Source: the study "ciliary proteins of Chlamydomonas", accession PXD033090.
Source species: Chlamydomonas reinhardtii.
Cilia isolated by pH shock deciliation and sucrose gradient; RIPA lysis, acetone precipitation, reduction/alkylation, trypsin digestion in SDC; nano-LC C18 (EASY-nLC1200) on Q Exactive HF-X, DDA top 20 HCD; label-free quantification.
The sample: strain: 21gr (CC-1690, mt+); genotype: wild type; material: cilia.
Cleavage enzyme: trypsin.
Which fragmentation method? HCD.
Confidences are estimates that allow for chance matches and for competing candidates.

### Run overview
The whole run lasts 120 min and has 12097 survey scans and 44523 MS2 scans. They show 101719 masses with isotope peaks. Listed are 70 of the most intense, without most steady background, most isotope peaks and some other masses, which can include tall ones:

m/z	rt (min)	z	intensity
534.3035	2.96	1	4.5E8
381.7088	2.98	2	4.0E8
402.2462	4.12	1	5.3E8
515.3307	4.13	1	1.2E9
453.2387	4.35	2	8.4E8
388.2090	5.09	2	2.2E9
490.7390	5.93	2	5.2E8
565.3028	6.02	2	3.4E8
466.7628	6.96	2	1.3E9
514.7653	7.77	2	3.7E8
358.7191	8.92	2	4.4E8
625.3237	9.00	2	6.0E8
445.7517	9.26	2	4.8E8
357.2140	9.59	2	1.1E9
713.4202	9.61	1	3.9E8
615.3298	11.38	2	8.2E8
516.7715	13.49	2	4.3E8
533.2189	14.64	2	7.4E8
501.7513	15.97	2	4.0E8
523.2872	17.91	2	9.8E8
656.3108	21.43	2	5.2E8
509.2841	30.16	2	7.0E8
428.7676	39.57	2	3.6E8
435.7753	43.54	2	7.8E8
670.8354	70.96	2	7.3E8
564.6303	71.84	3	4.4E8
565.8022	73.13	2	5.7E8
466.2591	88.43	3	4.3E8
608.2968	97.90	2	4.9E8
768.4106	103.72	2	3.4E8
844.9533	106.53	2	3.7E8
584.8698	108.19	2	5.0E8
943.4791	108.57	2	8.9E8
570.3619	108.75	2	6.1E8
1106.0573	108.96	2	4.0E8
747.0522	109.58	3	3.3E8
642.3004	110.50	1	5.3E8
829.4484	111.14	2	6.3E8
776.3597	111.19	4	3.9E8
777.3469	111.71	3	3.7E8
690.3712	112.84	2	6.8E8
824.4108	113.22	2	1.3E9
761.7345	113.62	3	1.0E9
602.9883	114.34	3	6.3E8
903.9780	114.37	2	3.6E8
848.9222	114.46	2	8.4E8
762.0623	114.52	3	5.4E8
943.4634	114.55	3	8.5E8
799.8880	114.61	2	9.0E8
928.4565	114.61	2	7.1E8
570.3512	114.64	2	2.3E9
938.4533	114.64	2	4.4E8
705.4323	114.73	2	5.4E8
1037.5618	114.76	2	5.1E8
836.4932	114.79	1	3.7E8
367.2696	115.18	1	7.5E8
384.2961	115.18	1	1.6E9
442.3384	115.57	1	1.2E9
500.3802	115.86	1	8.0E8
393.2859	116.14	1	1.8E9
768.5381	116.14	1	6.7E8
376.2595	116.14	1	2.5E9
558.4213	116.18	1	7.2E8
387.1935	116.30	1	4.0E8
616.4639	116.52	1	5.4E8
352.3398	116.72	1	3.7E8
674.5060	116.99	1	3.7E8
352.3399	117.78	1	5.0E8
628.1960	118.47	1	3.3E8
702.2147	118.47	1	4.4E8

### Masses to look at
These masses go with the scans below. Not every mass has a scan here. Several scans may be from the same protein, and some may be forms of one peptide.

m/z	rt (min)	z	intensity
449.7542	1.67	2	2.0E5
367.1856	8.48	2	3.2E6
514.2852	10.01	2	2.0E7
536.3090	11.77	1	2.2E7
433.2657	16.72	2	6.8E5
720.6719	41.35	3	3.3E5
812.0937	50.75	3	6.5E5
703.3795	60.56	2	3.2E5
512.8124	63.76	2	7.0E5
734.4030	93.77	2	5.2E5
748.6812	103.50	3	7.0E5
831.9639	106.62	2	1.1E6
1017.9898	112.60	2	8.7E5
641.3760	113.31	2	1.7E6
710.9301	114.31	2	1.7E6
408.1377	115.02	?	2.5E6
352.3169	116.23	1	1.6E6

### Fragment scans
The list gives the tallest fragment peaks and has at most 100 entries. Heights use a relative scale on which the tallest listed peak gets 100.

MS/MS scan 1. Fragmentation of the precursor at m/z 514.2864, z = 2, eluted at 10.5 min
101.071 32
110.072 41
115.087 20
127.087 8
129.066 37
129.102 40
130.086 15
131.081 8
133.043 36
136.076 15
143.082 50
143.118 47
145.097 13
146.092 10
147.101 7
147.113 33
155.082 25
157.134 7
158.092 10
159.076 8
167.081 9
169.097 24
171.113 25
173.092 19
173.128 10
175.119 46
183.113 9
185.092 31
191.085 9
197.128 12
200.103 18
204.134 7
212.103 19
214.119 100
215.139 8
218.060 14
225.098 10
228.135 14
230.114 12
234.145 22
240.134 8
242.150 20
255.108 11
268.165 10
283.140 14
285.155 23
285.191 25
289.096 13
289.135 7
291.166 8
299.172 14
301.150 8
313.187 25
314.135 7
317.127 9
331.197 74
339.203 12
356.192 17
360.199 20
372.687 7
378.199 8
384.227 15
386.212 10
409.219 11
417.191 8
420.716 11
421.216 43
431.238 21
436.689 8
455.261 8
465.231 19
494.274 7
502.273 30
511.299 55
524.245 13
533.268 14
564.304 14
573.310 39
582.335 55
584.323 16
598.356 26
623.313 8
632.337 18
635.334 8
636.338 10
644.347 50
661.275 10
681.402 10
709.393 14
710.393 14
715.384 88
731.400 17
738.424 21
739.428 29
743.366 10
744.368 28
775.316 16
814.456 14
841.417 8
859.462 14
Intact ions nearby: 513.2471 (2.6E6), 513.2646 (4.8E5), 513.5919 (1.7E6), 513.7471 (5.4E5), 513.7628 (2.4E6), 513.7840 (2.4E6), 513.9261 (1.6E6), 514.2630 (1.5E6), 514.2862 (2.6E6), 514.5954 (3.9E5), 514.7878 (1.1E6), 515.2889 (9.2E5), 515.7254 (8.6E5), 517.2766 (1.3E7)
Top hit: AAAVAAAAAGAGR
Reliability: very strong
Other candidates: none
Protein: Nephrocystin 3-like N-terminal domain-containing protein (CHLRE_03g159350v5, A0A2K3DW96)
Labelled peaks:
214.119 b3
715.384 y9
644.347 y8
143.082 b2
175.119 y1
573.310 y7
502.273 y6
313.187 b4
285.191 a4
285.155 internal AAAA
431.238 y5
115.087 a2
360.199 y4
242.150 internal AAV
384.227 b5
814.456 y10
158.092 y1-NH3
455.261 b6
Probable co-eluting peptide: AGATQGPLPSK/2 at m/z 513.78, with b2 129.066, y1 147.113, b3 200.103, y2 234.145, b4 301.150, y3 331.197, y6 598.356

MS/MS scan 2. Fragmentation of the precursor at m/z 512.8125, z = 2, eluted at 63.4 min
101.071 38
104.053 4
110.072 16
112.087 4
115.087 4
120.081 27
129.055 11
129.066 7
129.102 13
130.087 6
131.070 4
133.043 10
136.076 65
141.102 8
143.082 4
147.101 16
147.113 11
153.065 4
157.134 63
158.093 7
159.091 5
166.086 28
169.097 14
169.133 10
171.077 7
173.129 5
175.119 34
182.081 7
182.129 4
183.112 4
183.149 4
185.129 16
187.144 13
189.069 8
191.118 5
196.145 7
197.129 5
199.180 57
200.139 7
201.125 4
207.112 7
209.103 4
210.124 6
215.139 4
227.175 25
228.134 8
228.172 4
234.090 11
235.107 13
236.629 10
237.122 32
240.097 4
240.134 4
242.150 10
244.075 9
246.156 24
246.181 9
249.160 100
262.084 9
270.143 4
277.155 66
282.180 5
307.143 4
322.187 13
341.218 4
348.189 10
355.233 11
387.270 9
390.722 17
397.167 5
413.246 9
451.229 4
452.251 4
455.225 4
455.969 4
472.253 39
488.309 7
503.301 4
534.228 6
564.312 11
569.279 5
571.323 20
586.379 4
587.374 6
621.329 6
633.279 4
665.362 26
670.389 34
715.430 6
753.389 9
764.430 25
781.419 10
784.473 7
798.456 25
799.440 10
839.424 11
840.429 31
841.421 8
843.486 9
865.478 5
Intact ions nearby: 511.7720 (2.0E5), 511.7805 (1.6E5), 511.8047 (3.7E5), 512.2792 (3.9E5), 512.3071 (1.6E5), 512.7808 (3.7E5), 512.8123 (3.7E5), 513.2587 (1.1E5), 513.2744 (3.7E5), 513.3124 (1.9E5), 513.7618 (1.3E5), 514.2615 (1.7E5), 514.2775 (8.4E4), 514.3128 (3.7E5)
Top hit: LLQVVPEAR
Reliability: very strong
Other candidates: none
Protein: Nephrocystin 3-like N-terminal domain-containing protein (CHLRE_03g159350v5, A0A2K3DW96)
Labelled peaks:
277.155 y5-H2O(2+)
199.180 a2
472.253 y4
101.071 immonium Q
175.119 y1
670.389 y6
798.456 y7
227.175 b2
246.156 y2
571.323 y5
390.722 y7-H2O(2+)
355.233 b3
781.419 y7-NH3
236.629 y4(2+)
158.093 y1-NH3
341.218 internal LQV
455.225 y4-NH3
112.087 immonium R-NH3

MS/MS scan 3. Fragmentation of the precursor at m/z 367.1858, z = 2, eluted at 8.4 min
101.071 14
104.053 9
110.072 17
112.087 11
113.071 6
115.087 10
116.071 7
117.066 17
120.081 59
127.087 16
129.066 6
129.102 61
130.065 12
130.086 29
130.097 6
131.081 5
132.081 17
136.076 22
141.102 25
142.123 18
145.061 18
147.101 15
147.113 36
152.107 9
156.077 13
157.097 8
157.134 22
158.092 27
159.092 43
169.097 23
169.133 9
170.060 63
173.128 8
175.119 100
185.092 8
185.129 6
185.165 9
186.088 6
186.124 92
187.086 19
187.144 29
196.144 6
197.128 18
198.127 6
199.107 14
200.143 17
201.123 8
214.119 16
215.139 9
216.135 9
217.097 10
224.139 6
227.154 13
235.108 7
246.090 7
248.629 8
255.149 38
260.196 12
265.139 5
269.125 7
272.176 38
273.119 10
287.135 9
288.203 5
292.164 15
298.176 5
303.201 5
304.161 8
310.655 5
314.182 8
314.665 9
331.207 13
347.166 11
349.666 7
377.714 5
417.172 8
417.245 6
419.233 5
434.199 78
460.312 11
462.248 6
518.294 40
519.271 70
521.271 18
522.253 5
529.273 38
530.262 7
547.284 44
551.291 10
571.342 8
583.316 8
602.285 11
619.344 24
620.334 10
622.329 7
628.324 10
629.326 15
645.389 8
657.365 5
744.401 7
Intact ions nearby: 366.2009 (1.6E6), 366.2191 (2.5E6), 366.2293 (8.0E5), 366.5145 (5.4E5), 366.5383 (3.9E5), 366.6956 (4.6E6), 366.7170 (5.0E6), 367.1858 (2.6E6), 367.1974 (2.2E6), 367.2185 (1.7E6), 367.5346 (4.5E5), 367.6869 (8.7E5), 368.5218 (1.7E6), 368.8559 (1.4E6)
Top hit: unknown

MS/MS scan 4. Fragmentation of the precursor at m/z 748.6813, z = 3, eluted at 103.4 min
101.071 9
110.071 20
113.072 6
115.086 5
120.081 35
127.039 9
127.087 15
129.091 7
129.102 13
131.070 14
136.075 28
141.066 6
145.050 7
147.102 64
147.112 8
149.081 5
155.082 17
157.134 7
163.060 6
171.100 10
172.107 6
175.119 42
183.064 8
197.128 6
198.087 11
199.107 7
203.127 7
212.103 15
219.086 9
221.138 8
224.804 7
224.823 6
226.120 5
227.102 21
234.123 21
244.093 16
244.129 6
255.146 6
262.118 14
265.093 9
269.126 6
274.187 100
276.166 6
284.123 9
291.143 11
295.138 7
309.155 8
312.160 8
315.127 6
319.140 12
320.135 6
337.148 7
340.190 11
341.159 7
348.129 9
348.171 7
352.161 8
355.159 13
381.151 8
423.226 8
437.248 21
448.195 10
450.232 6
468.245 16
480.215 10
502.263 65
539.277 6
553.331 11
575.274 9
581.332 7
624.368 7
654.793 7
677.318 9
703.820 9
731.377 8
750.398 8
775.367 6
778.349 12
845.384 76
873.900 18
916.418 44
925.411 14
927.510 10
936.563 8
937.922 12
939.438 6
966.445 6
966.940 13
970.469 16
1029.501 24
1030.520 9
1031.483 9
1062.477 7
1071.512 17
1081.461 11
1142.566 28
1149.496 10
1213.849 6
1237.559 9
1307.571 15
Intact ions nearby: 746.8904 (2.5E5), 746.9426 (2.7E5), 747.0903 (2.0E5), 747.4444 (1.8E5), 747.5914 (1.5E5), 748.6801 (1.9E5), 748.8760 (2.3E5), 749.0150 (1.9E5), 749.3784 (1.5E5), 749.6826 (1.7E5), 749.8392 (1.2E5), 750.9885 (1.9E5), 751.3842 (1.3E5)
Top hit: GTGPGGAGPWVSASHFC[+57.0215]SAADVR
Reliability: very strong
Other candidates: none
Protein: Nephrocystin 3-like N-terminal domain-containing protein (CHLRE_03g159350v5, A0A2K3DW96)
Labelled peaks:
274.187 y2
845.384 y15(2+)
175.119 y1
120.081 immonium F
110.071 immonium H
873.900 y16(2+)
212.103 internal GPG
1307.571 y12
925.411 y8
966.940 y19(2+) iso1
937.922 y18(2+)
778.349 y7
198.087 b3-H2O
480.215 b7-H2O
1149.496 y10
703.820 y13(2+)
352.161 b5-H2O
1062.477 y9
341.159 internal GPW
295.138 b4-H2O
141.066 b2-H2O
966.445 y19(2+)
269.126 internal GPGG
Probable co-eluting peptide: AGPELLAPMDPETR/2 at m/z 748.88, with b3 226.120, y2 276.166, b4 355.159, b5 468.245, y4 502.263, y8 916.418, y9 1029.501

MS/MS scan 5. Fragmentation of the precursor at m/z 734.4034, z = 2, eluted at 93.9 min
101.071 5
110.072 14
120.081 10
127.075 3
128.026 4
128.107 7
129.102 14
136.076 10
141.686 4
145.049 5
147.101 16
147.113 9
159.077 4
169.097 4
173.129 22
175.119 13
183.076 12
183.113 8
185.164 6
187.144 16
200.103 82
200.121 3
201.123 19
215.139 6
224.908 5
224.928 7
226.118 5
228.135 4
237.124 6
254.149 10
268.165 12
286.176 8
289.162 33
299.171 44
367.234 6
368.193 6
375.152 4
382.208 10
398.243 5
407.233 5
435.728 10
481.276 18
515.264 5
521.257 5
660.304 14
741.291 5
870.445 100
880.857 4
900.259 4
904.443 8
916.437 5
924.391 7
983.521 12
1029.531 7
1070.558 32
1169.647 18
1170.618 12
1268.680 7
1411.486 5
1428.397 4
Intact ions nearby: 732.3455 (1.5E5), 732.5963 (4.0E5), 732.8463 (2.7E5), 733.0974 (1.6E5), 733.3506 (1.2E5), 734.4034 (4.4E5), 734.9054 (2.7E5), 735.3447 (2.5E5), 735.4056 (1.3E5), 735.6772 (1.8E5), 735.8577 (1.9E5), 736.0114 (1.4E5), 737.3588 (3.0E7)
Top hit: AQVVSLPIGAGADGGR
Reliability: very strong
Other candidates: none
Protein: Nephrocystin 3-like N-terminal domain-containing protein (CHLRE_03g159350v5, A0A2K3DW96)
Labelled peaks:
870.445 y10
200.103 b2
299.171 b3
289.162 y3
1070.558 y12
173.129 internal SL-CO
201.123 internal SL
660.304 y8
175.119 y1
183.076 b2-NH3
268.165 internal PIG
983.521 y11
435.728 y10(2+)
286.176 internal VVS
183.113 internal SL-H2O
1268.680 y14
101.071 immonium Q
398.243 b4
228.135 internal QV

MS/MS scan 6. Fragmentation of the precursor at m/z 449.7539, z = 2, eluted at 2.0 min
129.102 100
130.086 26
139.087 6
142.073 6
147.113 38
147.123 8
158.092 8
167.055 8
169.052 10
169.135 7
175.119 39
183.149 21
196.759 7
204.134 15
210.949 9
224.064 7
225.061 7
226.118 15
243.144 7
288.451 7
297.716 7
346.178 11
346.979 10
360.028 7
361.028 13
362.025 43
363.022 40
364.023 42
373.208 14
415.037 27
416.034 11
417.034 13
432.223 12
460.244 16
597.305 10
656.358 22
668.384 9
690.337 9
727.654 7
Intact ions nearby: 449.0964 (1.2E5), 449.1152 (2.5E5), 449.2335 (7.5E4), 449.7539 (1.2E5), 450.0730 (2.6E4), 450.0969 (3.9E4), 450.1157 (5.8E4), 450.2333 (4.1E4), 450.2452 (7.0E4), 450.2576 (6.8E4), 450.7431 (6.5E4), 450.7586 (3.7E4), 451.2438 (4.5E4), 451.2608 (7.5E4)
Top hit: KNPVSPEK
Reliability: very strong
Other candidates: none
Protein: Glycine--tRNA ligase (CHLRE_05g233800v5, A0A2K3DRT1)
Labelled peaks:
129.102 y1-H2O
147.113 y1
130.086 y1-NH3
656.358 y6
460.244 y4
226.118 b2-NH3
373.208 y3
243.144 b2

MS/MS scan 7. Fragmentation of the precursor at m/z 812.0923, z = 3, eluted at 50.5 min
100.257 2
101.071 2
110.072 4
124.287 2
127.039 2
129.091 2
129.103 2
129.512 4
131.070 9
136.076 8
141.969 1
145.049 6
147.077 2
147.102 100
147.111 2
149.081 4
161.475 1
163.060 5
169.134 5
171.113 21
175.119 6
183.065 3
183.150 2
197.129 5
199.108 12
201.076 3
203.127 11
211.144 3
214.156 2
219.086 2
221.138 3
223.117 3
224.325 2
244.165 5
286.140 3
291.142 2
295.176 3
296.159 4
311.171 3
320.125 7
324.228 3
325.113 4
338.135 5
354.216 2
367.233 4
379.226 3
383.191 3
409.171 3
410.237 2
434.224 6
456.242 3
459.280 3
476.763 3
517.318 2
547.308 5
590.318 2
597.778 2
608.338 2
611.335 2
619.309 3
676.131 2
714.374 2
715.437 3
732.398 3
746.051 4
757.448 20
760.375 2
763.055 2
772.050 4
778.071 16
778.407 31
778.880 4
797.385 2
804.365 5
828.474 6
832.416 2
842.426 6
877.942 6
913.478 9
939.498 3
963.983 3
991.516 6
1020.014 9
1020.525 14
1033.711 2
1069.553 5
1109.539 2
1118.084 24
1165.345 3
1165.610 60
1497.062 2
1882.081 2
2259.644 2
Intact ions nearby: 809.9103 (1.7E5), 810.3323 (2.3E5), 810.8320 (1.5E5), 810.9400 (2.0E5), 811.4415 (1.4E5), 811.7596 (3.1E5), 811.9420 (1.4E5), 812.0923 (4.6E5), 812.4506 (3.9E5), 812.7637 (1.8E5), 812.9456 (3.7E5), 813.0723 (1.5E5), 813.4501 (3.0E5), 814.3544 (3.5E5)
Top hit: TPPVGGVAAGASAGSGTRPPAGGATAAAR as its M+1 isotope
Reliability: strong
Other candidates: none
Protein: Nephrocystin 3-like N-terminal domain-containing protein (CHLRE_03g159350v5, A0A2K3DW96)
Labelled peaks:
778.407 y18(2+)
1118.084 y27(2+)
171.113 a2
778.071 y28(3+)
199.108 b2
1020.014 y25(2+)
913.478 y22(2+)
877.942 y21(2+)
842.426 y20(2+)
991.516 y24(2+)
175.119 y1
1069.553 y26(2+)
296.159 b3
939.498 y11
732.398 b9-H2O
963.983 b24-H2O(2+)
311.171 internal PVGG
410.237 internal PVGGV
590.318 b7-H2O
608.338 b7

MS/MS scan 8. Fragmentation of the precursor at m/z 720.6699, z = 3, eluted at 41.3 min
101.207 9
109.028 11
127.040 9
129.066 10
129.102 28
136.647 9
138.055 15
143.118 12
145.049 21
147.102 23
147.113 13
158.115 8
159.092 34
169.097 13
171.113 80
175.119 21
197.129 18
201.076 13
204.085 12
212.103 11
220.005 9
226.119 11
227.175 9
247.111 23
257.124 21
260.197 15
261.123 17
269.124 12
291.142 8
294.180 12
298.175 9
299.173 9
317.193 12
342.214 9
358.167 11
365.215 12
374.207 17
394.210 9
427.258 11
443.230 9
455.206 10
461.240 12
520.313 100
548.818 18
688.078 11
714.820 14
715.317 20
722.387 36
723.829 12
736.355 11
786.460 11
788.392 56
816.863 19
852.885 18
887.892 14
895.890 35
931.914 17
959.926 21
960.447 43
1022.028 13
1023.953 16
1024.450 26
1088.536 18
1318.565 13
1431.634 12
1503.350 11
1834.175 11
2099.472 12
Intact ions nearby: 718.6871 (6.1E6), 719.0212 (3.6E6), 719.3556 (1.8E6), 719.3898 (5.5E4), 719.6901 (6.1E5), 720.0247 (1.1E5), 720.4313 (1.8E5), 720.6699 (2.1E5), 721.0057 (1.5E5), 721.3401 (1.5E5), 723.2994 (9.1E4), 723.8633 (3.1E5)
Top hit: LGAGASAWQDDKGDGPSTEAAR
Reliability: very strong
Other candidates: none
Protein: Nephrocystin 3-like N-terminal domain-containing protein (CHLRE_03g159350v5, A0A2K3DW96)
Labelled peaks:
171.113 b2
788.392 y8
960.447 y10
895.890 y17(2+)
159.092 immonium W
1024.450 y21(2+) iso1
175.119 y1
959.926 y19(2+)
257.124 internal GAGA
715.317 b15(2+)
816.863 y15(2+)
1088.536 y11
1023.953 y21(2+)
714.820 y14-H2O(2+)
1318.565 y13
723.829 y14(2+)
143.118 a2
317.193 y3
299.173 b4

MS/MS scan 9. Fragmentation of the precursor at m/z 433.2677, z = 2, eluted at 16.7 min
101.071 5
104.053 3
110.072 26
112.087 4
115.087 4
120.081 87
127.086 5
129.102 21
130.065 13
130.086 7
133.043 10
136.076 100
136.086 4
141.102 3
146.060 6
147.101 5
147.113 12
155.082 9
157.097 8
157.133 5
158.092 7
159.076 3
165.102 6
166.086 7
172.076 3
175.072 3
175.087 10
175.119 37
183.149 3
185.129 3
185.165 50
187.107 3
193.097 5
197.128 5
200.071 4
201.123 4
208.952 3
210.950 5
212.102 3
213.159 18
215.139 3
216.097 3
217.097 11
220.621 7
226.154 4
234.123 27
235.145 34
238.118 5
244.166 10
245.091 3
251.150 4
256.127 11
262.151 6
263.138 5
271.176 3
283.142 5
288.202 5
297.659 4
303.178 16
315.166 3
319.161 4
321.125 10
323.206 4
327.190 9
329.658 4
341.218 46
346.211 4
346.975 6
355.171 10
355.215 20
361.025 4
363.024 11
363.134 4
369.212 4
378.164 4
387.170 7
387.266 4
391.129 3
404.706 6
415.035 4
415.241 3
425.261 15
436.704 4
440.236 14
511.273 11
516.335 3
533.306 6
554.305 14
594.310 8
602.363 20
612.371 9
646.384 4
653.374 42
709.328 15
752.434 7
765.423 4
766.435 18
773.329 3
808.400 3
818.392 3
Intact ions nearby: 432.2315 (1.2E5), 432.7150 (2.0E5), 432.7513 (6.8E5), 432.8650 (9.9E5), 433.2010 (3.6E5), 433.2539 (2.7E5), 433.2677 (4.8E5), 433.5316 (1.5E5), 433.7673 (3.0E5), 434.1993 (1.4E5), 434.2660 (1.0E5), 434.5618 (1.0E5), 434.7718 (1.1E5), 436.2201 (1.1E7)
Top hit: LVVEHLR
Reliability: very strong
Other candidates: none
Protein: Nephrocystin 3-like N-terminal domain-containing protein (CHLRE_03g159350v5, A0A2K3DW96)
Labelled peaks:
185.165 a2
653.374 y5
175.119 y1
110.072 immonium H
213.159 b2
425.261 y3
554.305 y4
327.190 y5(2+)
158.092 y1-NH3
752.434 y6
288.202 y2
112.087 immonium R-NH3
346.211 b6(2+)
271.176 y2-NH3

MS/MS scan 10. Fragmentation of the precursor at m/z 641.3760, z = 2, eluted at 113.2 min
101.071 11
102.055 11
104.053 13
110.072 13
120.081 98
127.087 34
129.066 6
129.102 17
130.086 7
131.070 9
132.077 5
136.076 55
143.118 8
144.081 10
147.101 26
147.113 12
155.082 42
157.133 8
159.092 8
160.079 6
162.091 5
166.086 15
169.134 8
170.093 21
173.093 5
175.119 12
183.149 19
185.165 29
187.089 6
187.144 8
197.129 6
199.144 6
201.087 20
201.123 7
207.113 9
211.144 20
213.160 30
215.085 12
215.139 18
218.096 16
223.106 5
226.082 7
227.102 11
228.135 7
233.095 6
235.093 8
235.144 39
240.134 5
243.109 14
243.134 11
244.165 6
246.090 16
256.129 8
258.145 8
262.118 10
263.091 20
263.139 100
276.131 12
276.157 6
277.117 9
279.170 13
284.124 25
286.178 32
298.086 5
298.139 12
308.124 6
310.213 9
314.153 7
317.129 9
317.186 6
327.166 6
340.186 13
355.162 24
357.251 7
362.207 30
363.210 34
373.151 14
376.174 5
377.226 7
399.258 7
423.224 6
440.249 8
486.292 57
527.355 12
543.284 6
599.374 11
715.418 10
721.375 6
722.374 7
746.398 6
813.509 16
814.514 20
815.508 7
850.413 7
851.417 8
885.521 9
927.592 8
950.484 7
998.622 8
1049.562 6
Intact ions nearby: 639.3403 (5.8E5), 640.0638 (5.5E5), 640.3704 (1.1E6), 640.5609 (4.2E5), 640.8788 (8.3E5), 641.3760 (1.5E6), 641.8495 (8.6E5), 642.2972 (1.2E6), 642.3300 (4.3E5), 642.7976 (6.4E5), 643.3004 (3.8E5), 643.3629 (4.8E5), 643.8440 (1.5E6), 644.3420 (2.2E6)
Top hit: GPEAITLLPLEK as its M+1 isotope
Reliability: strong
Other candidates: none
Protein: Nephrocystin 3-like N-terminal domain-containing protein (CHLRE_03g159350v5, A0A2K3DW96)
Labelled peaks:
486.292 y4
155.082 b2
127.087 a2
284.124 b3
355.162 b4
814.514 y7 iso1
129.102 y1-H2O
813.509 y7
147.113 y1
102.055 immonium E
599.374 y5
258.145 y2-H2O
256.129 a3
130.086 y1-NH3
327.166 a4
276.157 y2

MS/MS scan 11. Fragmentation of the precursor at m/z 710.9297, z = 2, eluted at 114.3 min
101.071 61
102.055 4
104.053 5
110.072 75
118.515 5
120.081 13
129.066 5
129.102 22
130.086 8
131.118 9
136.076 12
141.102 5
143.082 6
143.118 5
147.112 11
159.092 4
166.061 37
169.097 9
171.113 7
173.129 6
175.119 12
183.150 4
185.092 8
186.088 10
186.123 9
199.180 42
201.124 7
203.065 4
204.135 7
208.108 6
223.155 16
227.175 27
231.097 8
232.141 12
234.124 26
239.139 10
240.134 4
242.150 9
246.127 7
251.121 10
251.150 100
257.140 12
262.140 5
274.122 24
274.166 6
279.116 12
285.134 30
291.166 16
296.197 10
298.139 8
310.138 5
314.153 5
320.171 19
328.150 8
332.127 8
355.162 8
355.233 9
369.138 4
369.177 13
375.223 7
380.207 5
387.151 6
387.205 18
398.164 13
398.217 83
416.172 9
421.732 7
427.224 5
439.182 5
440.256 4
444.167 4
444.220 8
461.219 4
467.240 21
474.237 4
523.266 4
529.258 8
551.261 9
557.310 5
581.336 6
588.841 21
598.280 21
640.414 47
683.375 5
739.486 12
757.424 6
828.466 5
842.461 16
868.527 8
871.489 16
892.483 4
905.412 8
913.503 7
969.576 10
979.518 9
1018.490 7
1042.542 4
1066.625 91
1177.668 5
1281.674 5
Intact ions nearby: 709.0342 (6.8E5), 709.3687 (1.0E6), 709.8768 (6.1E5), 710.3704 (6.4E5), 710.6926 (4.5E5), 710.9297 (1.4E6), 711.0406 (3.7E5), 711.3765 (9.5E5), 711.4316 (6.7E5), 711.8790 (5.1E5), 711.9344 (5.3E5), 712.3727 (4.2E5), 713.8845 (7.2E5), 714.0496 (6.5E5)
Top hit: LLQPTEVPLAALR
Reliability: very strong
Other candidates: none
Protein: Nephrocystin 3-like N-terminal domain-containing protein (CHLRE_03g159350v5, A0A2K3DW96)
Labelled peaks:
1066.625 y10
101.071 immonium Q
640.414 y6
199.180 a2
227.175 b2
588.841 y11-H2O(2+)
175.119 y1
739.486 y7
969.576 y9
355.233 b3
328.150 internal PTE
868.527 y8
310.138 internal PTE-H2O
102.055 immonium E

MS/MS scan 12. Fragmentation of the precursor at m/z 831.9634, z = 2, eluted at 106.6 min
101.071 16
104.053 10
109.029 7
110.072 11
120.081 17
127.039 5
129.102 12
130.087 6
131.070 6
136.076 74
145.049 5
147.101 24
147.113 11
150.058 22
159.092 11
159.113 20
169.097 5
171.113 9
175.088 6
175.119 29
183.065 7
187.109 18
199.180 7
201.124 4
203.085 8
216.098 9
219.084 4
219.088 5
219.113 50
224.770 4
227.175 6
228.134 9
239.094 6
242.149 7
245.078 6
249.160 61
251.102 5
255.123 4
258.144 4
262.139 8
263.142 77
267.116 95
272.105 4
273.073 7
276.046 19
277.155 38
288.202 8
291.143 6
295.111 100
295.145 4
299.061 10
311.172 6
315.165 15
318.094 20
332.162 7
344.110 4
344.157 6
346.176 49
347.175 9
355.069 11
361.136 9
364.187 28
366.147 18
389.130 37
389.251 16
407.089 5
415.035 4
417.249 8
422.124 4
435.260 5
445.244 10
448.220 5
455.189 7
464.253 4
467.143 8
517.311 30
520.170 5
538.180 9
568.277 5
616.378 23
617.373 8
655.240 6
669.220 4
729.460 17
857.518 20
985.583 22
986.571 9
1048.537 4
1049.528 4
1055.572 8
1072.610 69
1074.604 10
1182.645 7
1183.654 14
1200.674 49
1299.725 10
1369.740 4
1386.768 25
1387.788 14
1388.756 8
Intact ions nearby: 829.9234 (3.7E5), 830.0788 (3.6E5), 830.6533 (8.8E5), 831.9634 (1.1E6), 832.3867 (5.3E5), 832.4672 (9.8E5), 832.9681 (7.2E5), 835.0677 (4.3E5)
Top hit: LYSVQSQQLVQTLR
Reliability: very strong
Other candidates: none
Protein: Nephrocystin 3-like N-terminal domain-containing protein (CHLRE_03g159350v5, A0A2K3DW96)
Labelled peaks:
136.076 immonium Y
1072.610 y9
249.160 a2
1200.674 y10
346.176 b3-H2O
277.155 b2
517.311 y4
175.119 y1
364.187 b3
1386.768 y12
616.378 y5
985.583 y8
857.518 y7
729.460 y6
389.251 y3
101.071 immonium Q
315.165 internal SVQ
1183.654 y10-NH3
1299.725 y11
445.244 b4-H2O
288.202 y2
1055.572 y9-NH3
1182.645 y10-H2O
344.157 internal QSQ
1369.740 y12-NH3

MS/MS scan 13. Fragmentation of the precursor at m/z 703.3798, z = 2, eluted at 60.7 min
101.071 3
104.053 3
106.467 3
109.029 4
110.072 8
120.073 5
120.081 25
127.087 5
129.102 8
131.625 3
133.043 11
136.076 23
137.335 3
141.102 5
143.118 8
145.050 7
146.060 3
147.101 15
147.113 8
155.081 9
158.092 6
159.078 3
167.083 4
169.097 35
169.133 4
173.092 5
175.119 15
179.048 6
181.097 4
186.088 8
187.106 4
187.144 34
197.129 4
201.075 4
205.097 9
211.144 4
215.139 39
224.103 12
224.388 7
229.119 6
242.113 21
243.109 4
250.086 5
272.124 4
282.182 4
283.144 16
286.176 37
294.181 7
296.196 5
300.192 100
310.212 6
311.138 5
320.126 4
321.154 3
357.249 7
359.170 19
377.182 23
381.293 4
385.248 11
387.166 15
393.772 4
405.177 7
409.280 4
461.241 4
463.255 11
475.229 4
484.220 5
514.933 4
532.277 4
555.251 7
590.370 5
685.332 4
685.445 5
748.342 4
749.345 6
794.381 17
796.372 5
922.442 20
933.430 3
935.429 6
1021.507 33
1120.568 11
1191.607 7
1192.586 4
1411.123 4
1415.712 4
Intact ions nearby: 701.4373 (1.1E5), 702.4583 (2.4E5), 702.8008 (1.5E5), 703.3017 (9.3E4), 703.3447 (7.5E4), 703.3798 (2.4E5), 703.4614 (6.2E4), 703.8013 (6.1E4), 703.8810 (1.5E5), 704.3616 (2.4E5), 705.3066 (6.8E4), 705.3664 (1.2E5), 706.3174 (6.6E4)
Top hit: TLAVVQSC[+57.0215]STAIR
Reliability: very strong
Other candidates: none
Protein: Nephrocystin 3-like N-terminal domain-containing protein (CHLRE_03g159350v5, A0A2K3DW96)
Labelled peaks:
215.139 b2
286.176 b3
187.144 a2
1021.507 y9
922.442 y8
794.381 y7
175.119 y1
385.248 b4
1120.568 y10
133.043 immonium C(cam)
1191.607 y11
357.249 a4
158.092 y1-NH3
197.129 b2-H2O
101.071 immonium Q

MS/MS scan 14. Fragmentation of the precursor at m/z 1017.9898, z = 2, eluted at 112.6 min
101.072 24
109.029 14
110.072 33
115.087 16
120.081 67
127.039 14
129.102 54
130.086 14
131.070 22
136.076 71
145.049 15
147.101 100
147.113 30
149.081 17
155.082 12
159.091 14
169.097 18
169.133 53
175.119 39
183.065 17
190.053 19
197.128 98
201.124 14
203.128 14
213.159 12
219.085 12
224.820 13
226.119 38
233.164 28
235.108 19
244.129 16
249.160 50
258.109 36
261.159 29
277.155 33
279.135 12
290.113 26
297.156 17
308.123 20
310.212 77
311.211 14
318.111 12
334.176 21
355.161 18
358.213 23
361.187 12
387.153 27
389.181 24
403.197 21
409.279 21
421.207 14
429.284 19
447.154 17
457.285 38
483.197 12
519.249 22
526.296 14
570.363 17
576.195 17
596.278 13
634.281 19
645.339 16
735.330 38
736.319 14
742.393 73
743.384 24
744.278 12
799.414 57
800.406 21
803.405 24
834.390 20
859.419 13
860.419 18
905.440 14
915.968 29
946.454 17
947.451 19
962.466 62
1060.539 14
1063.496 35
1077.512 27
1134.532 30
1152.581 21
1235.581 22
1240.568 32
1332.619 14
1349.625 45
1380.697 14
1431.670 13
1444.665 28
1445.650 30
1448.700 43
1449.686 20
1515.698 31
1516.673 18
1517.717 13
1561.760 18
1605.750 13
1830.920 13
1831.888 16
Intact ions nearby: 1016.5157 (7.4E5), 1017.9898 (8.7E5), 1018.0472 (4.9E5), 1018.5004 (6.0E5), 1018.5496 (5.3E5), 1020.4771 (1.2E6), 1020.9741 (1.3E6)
Top hit: IYGSVAGFYDYGPPGC[+57.0215]AIK
Reliability: very strong
Other candidates: none
Protein: Glycine--tRNA ligase (CHLRE_05g233800v5, A0A2K3DRT1)
Labelled peaks:
742.393 y7
136.076 immonium Y
120.081 immonium F
799.414 y8
129.102 y1-H2O
249.160 a2
226.119 internal GSV-H2O
277.155 b2
1240.568 y11
1515.698 y14
147.113 y1
1444.665 y13
1077.512 y10
290.113 internal YGS-H2O
403.197 b4-H2O
334.176 b3
308.123 internal YGS
645.339 y6
244.129 internal GSV
421.207 b4
130.086 y1-NH3

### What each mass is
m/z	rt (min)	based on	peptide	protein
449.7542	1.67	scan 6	KNPVSPEK	Glycine--tRNA ligase (A0A2K3DRT1)
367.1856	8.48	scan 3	not assigned	-
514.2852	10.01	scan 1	AAAVAAAAAGAGR	Nephrocystin 3-like N-terminal domain-containing protein (A0A2K3DW96)
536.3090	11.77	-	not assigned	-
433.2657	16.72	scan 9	LVVEHLR	Nephrocystin 3-like N-terminal domain-containing protein (A0A2K3DW96)
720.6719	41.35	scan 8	LGAGASAWQDDKGDGPSTEAAR	Nephrocystin 3-like N-terminal domain-containing protein (A0A2K3DW96)
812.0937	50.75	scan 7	TPPVGGVAAGASAGSGTRPPAGGATAAAR as its M+1 isotope	Nephrocystin 3-like N-terminal domain-containing protein (A0A2K3DW96)
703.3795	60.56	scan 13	TLAVVQSC[+57.0215]STAIR	Nephrocystin 3-like N-terminal domain-containing protein (A0A2K3DW96)
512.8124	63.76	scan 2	LLQVVPEAR	Nephrocystin 3-like N-terminal domain-containing protein (A0A2K3DW96)
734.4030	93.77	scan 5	AQVVSLPIGAGADGGR	Nephrocystin 3-like N-terminal domain-containing protein (A0A2K3DW96)
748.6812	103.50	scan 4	GTGPGGAGPWVSASHFC[+57.0215]SAADVR	Nephrocystin 3-like N-terminal domain-containing protein (A0A2K3DW96)
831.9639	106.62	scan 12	LYSVQSQQLVQTLR	Nephrocystin 3-like N-terminal domain-containing protein (A0A2K3DW96)
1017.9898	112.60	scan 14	IYGSVAGFYDYGPPGC[+57.0215]AIK	Glycine--tRNA ligase (A0A2K3DRT1)
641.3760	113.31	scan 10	GPEAITLLPLEK as its M+1 isotope	Nephrocystin 3-like N-terminal domain-containing protein (A0A2K3DW96)
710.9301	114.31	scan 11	LLQPTEVPLAALR	Nephrocystin 3-like N-terminal domain-containing protein (A0A2K3DW96)
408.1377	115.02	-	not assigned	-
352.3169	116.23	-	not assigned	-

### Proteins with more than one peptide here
- Scans 1, 2, 4, 5, 7, 8, 9, 10, 11, 12 and 13: 11 peptides of Nephrocystin 3-like N-terminal domain-containing protein (CHLRE_03g159350v5, A0A2K3DW96). These scans cover residues 299-310, 560-582, 714-720, 791-803, 1246-1258, 1398-1419, 1890-1918, 2284-2310, 2387-2402 and 2851-2859 of its 3103 residues.
- Scans 6 and 14: 2 peptides of Glycine--tRNA ligase (CHLRE_05g233800v5, A0A2K3DRT1). These scans cover residues 96-114 and 186-193 of its 692 residues.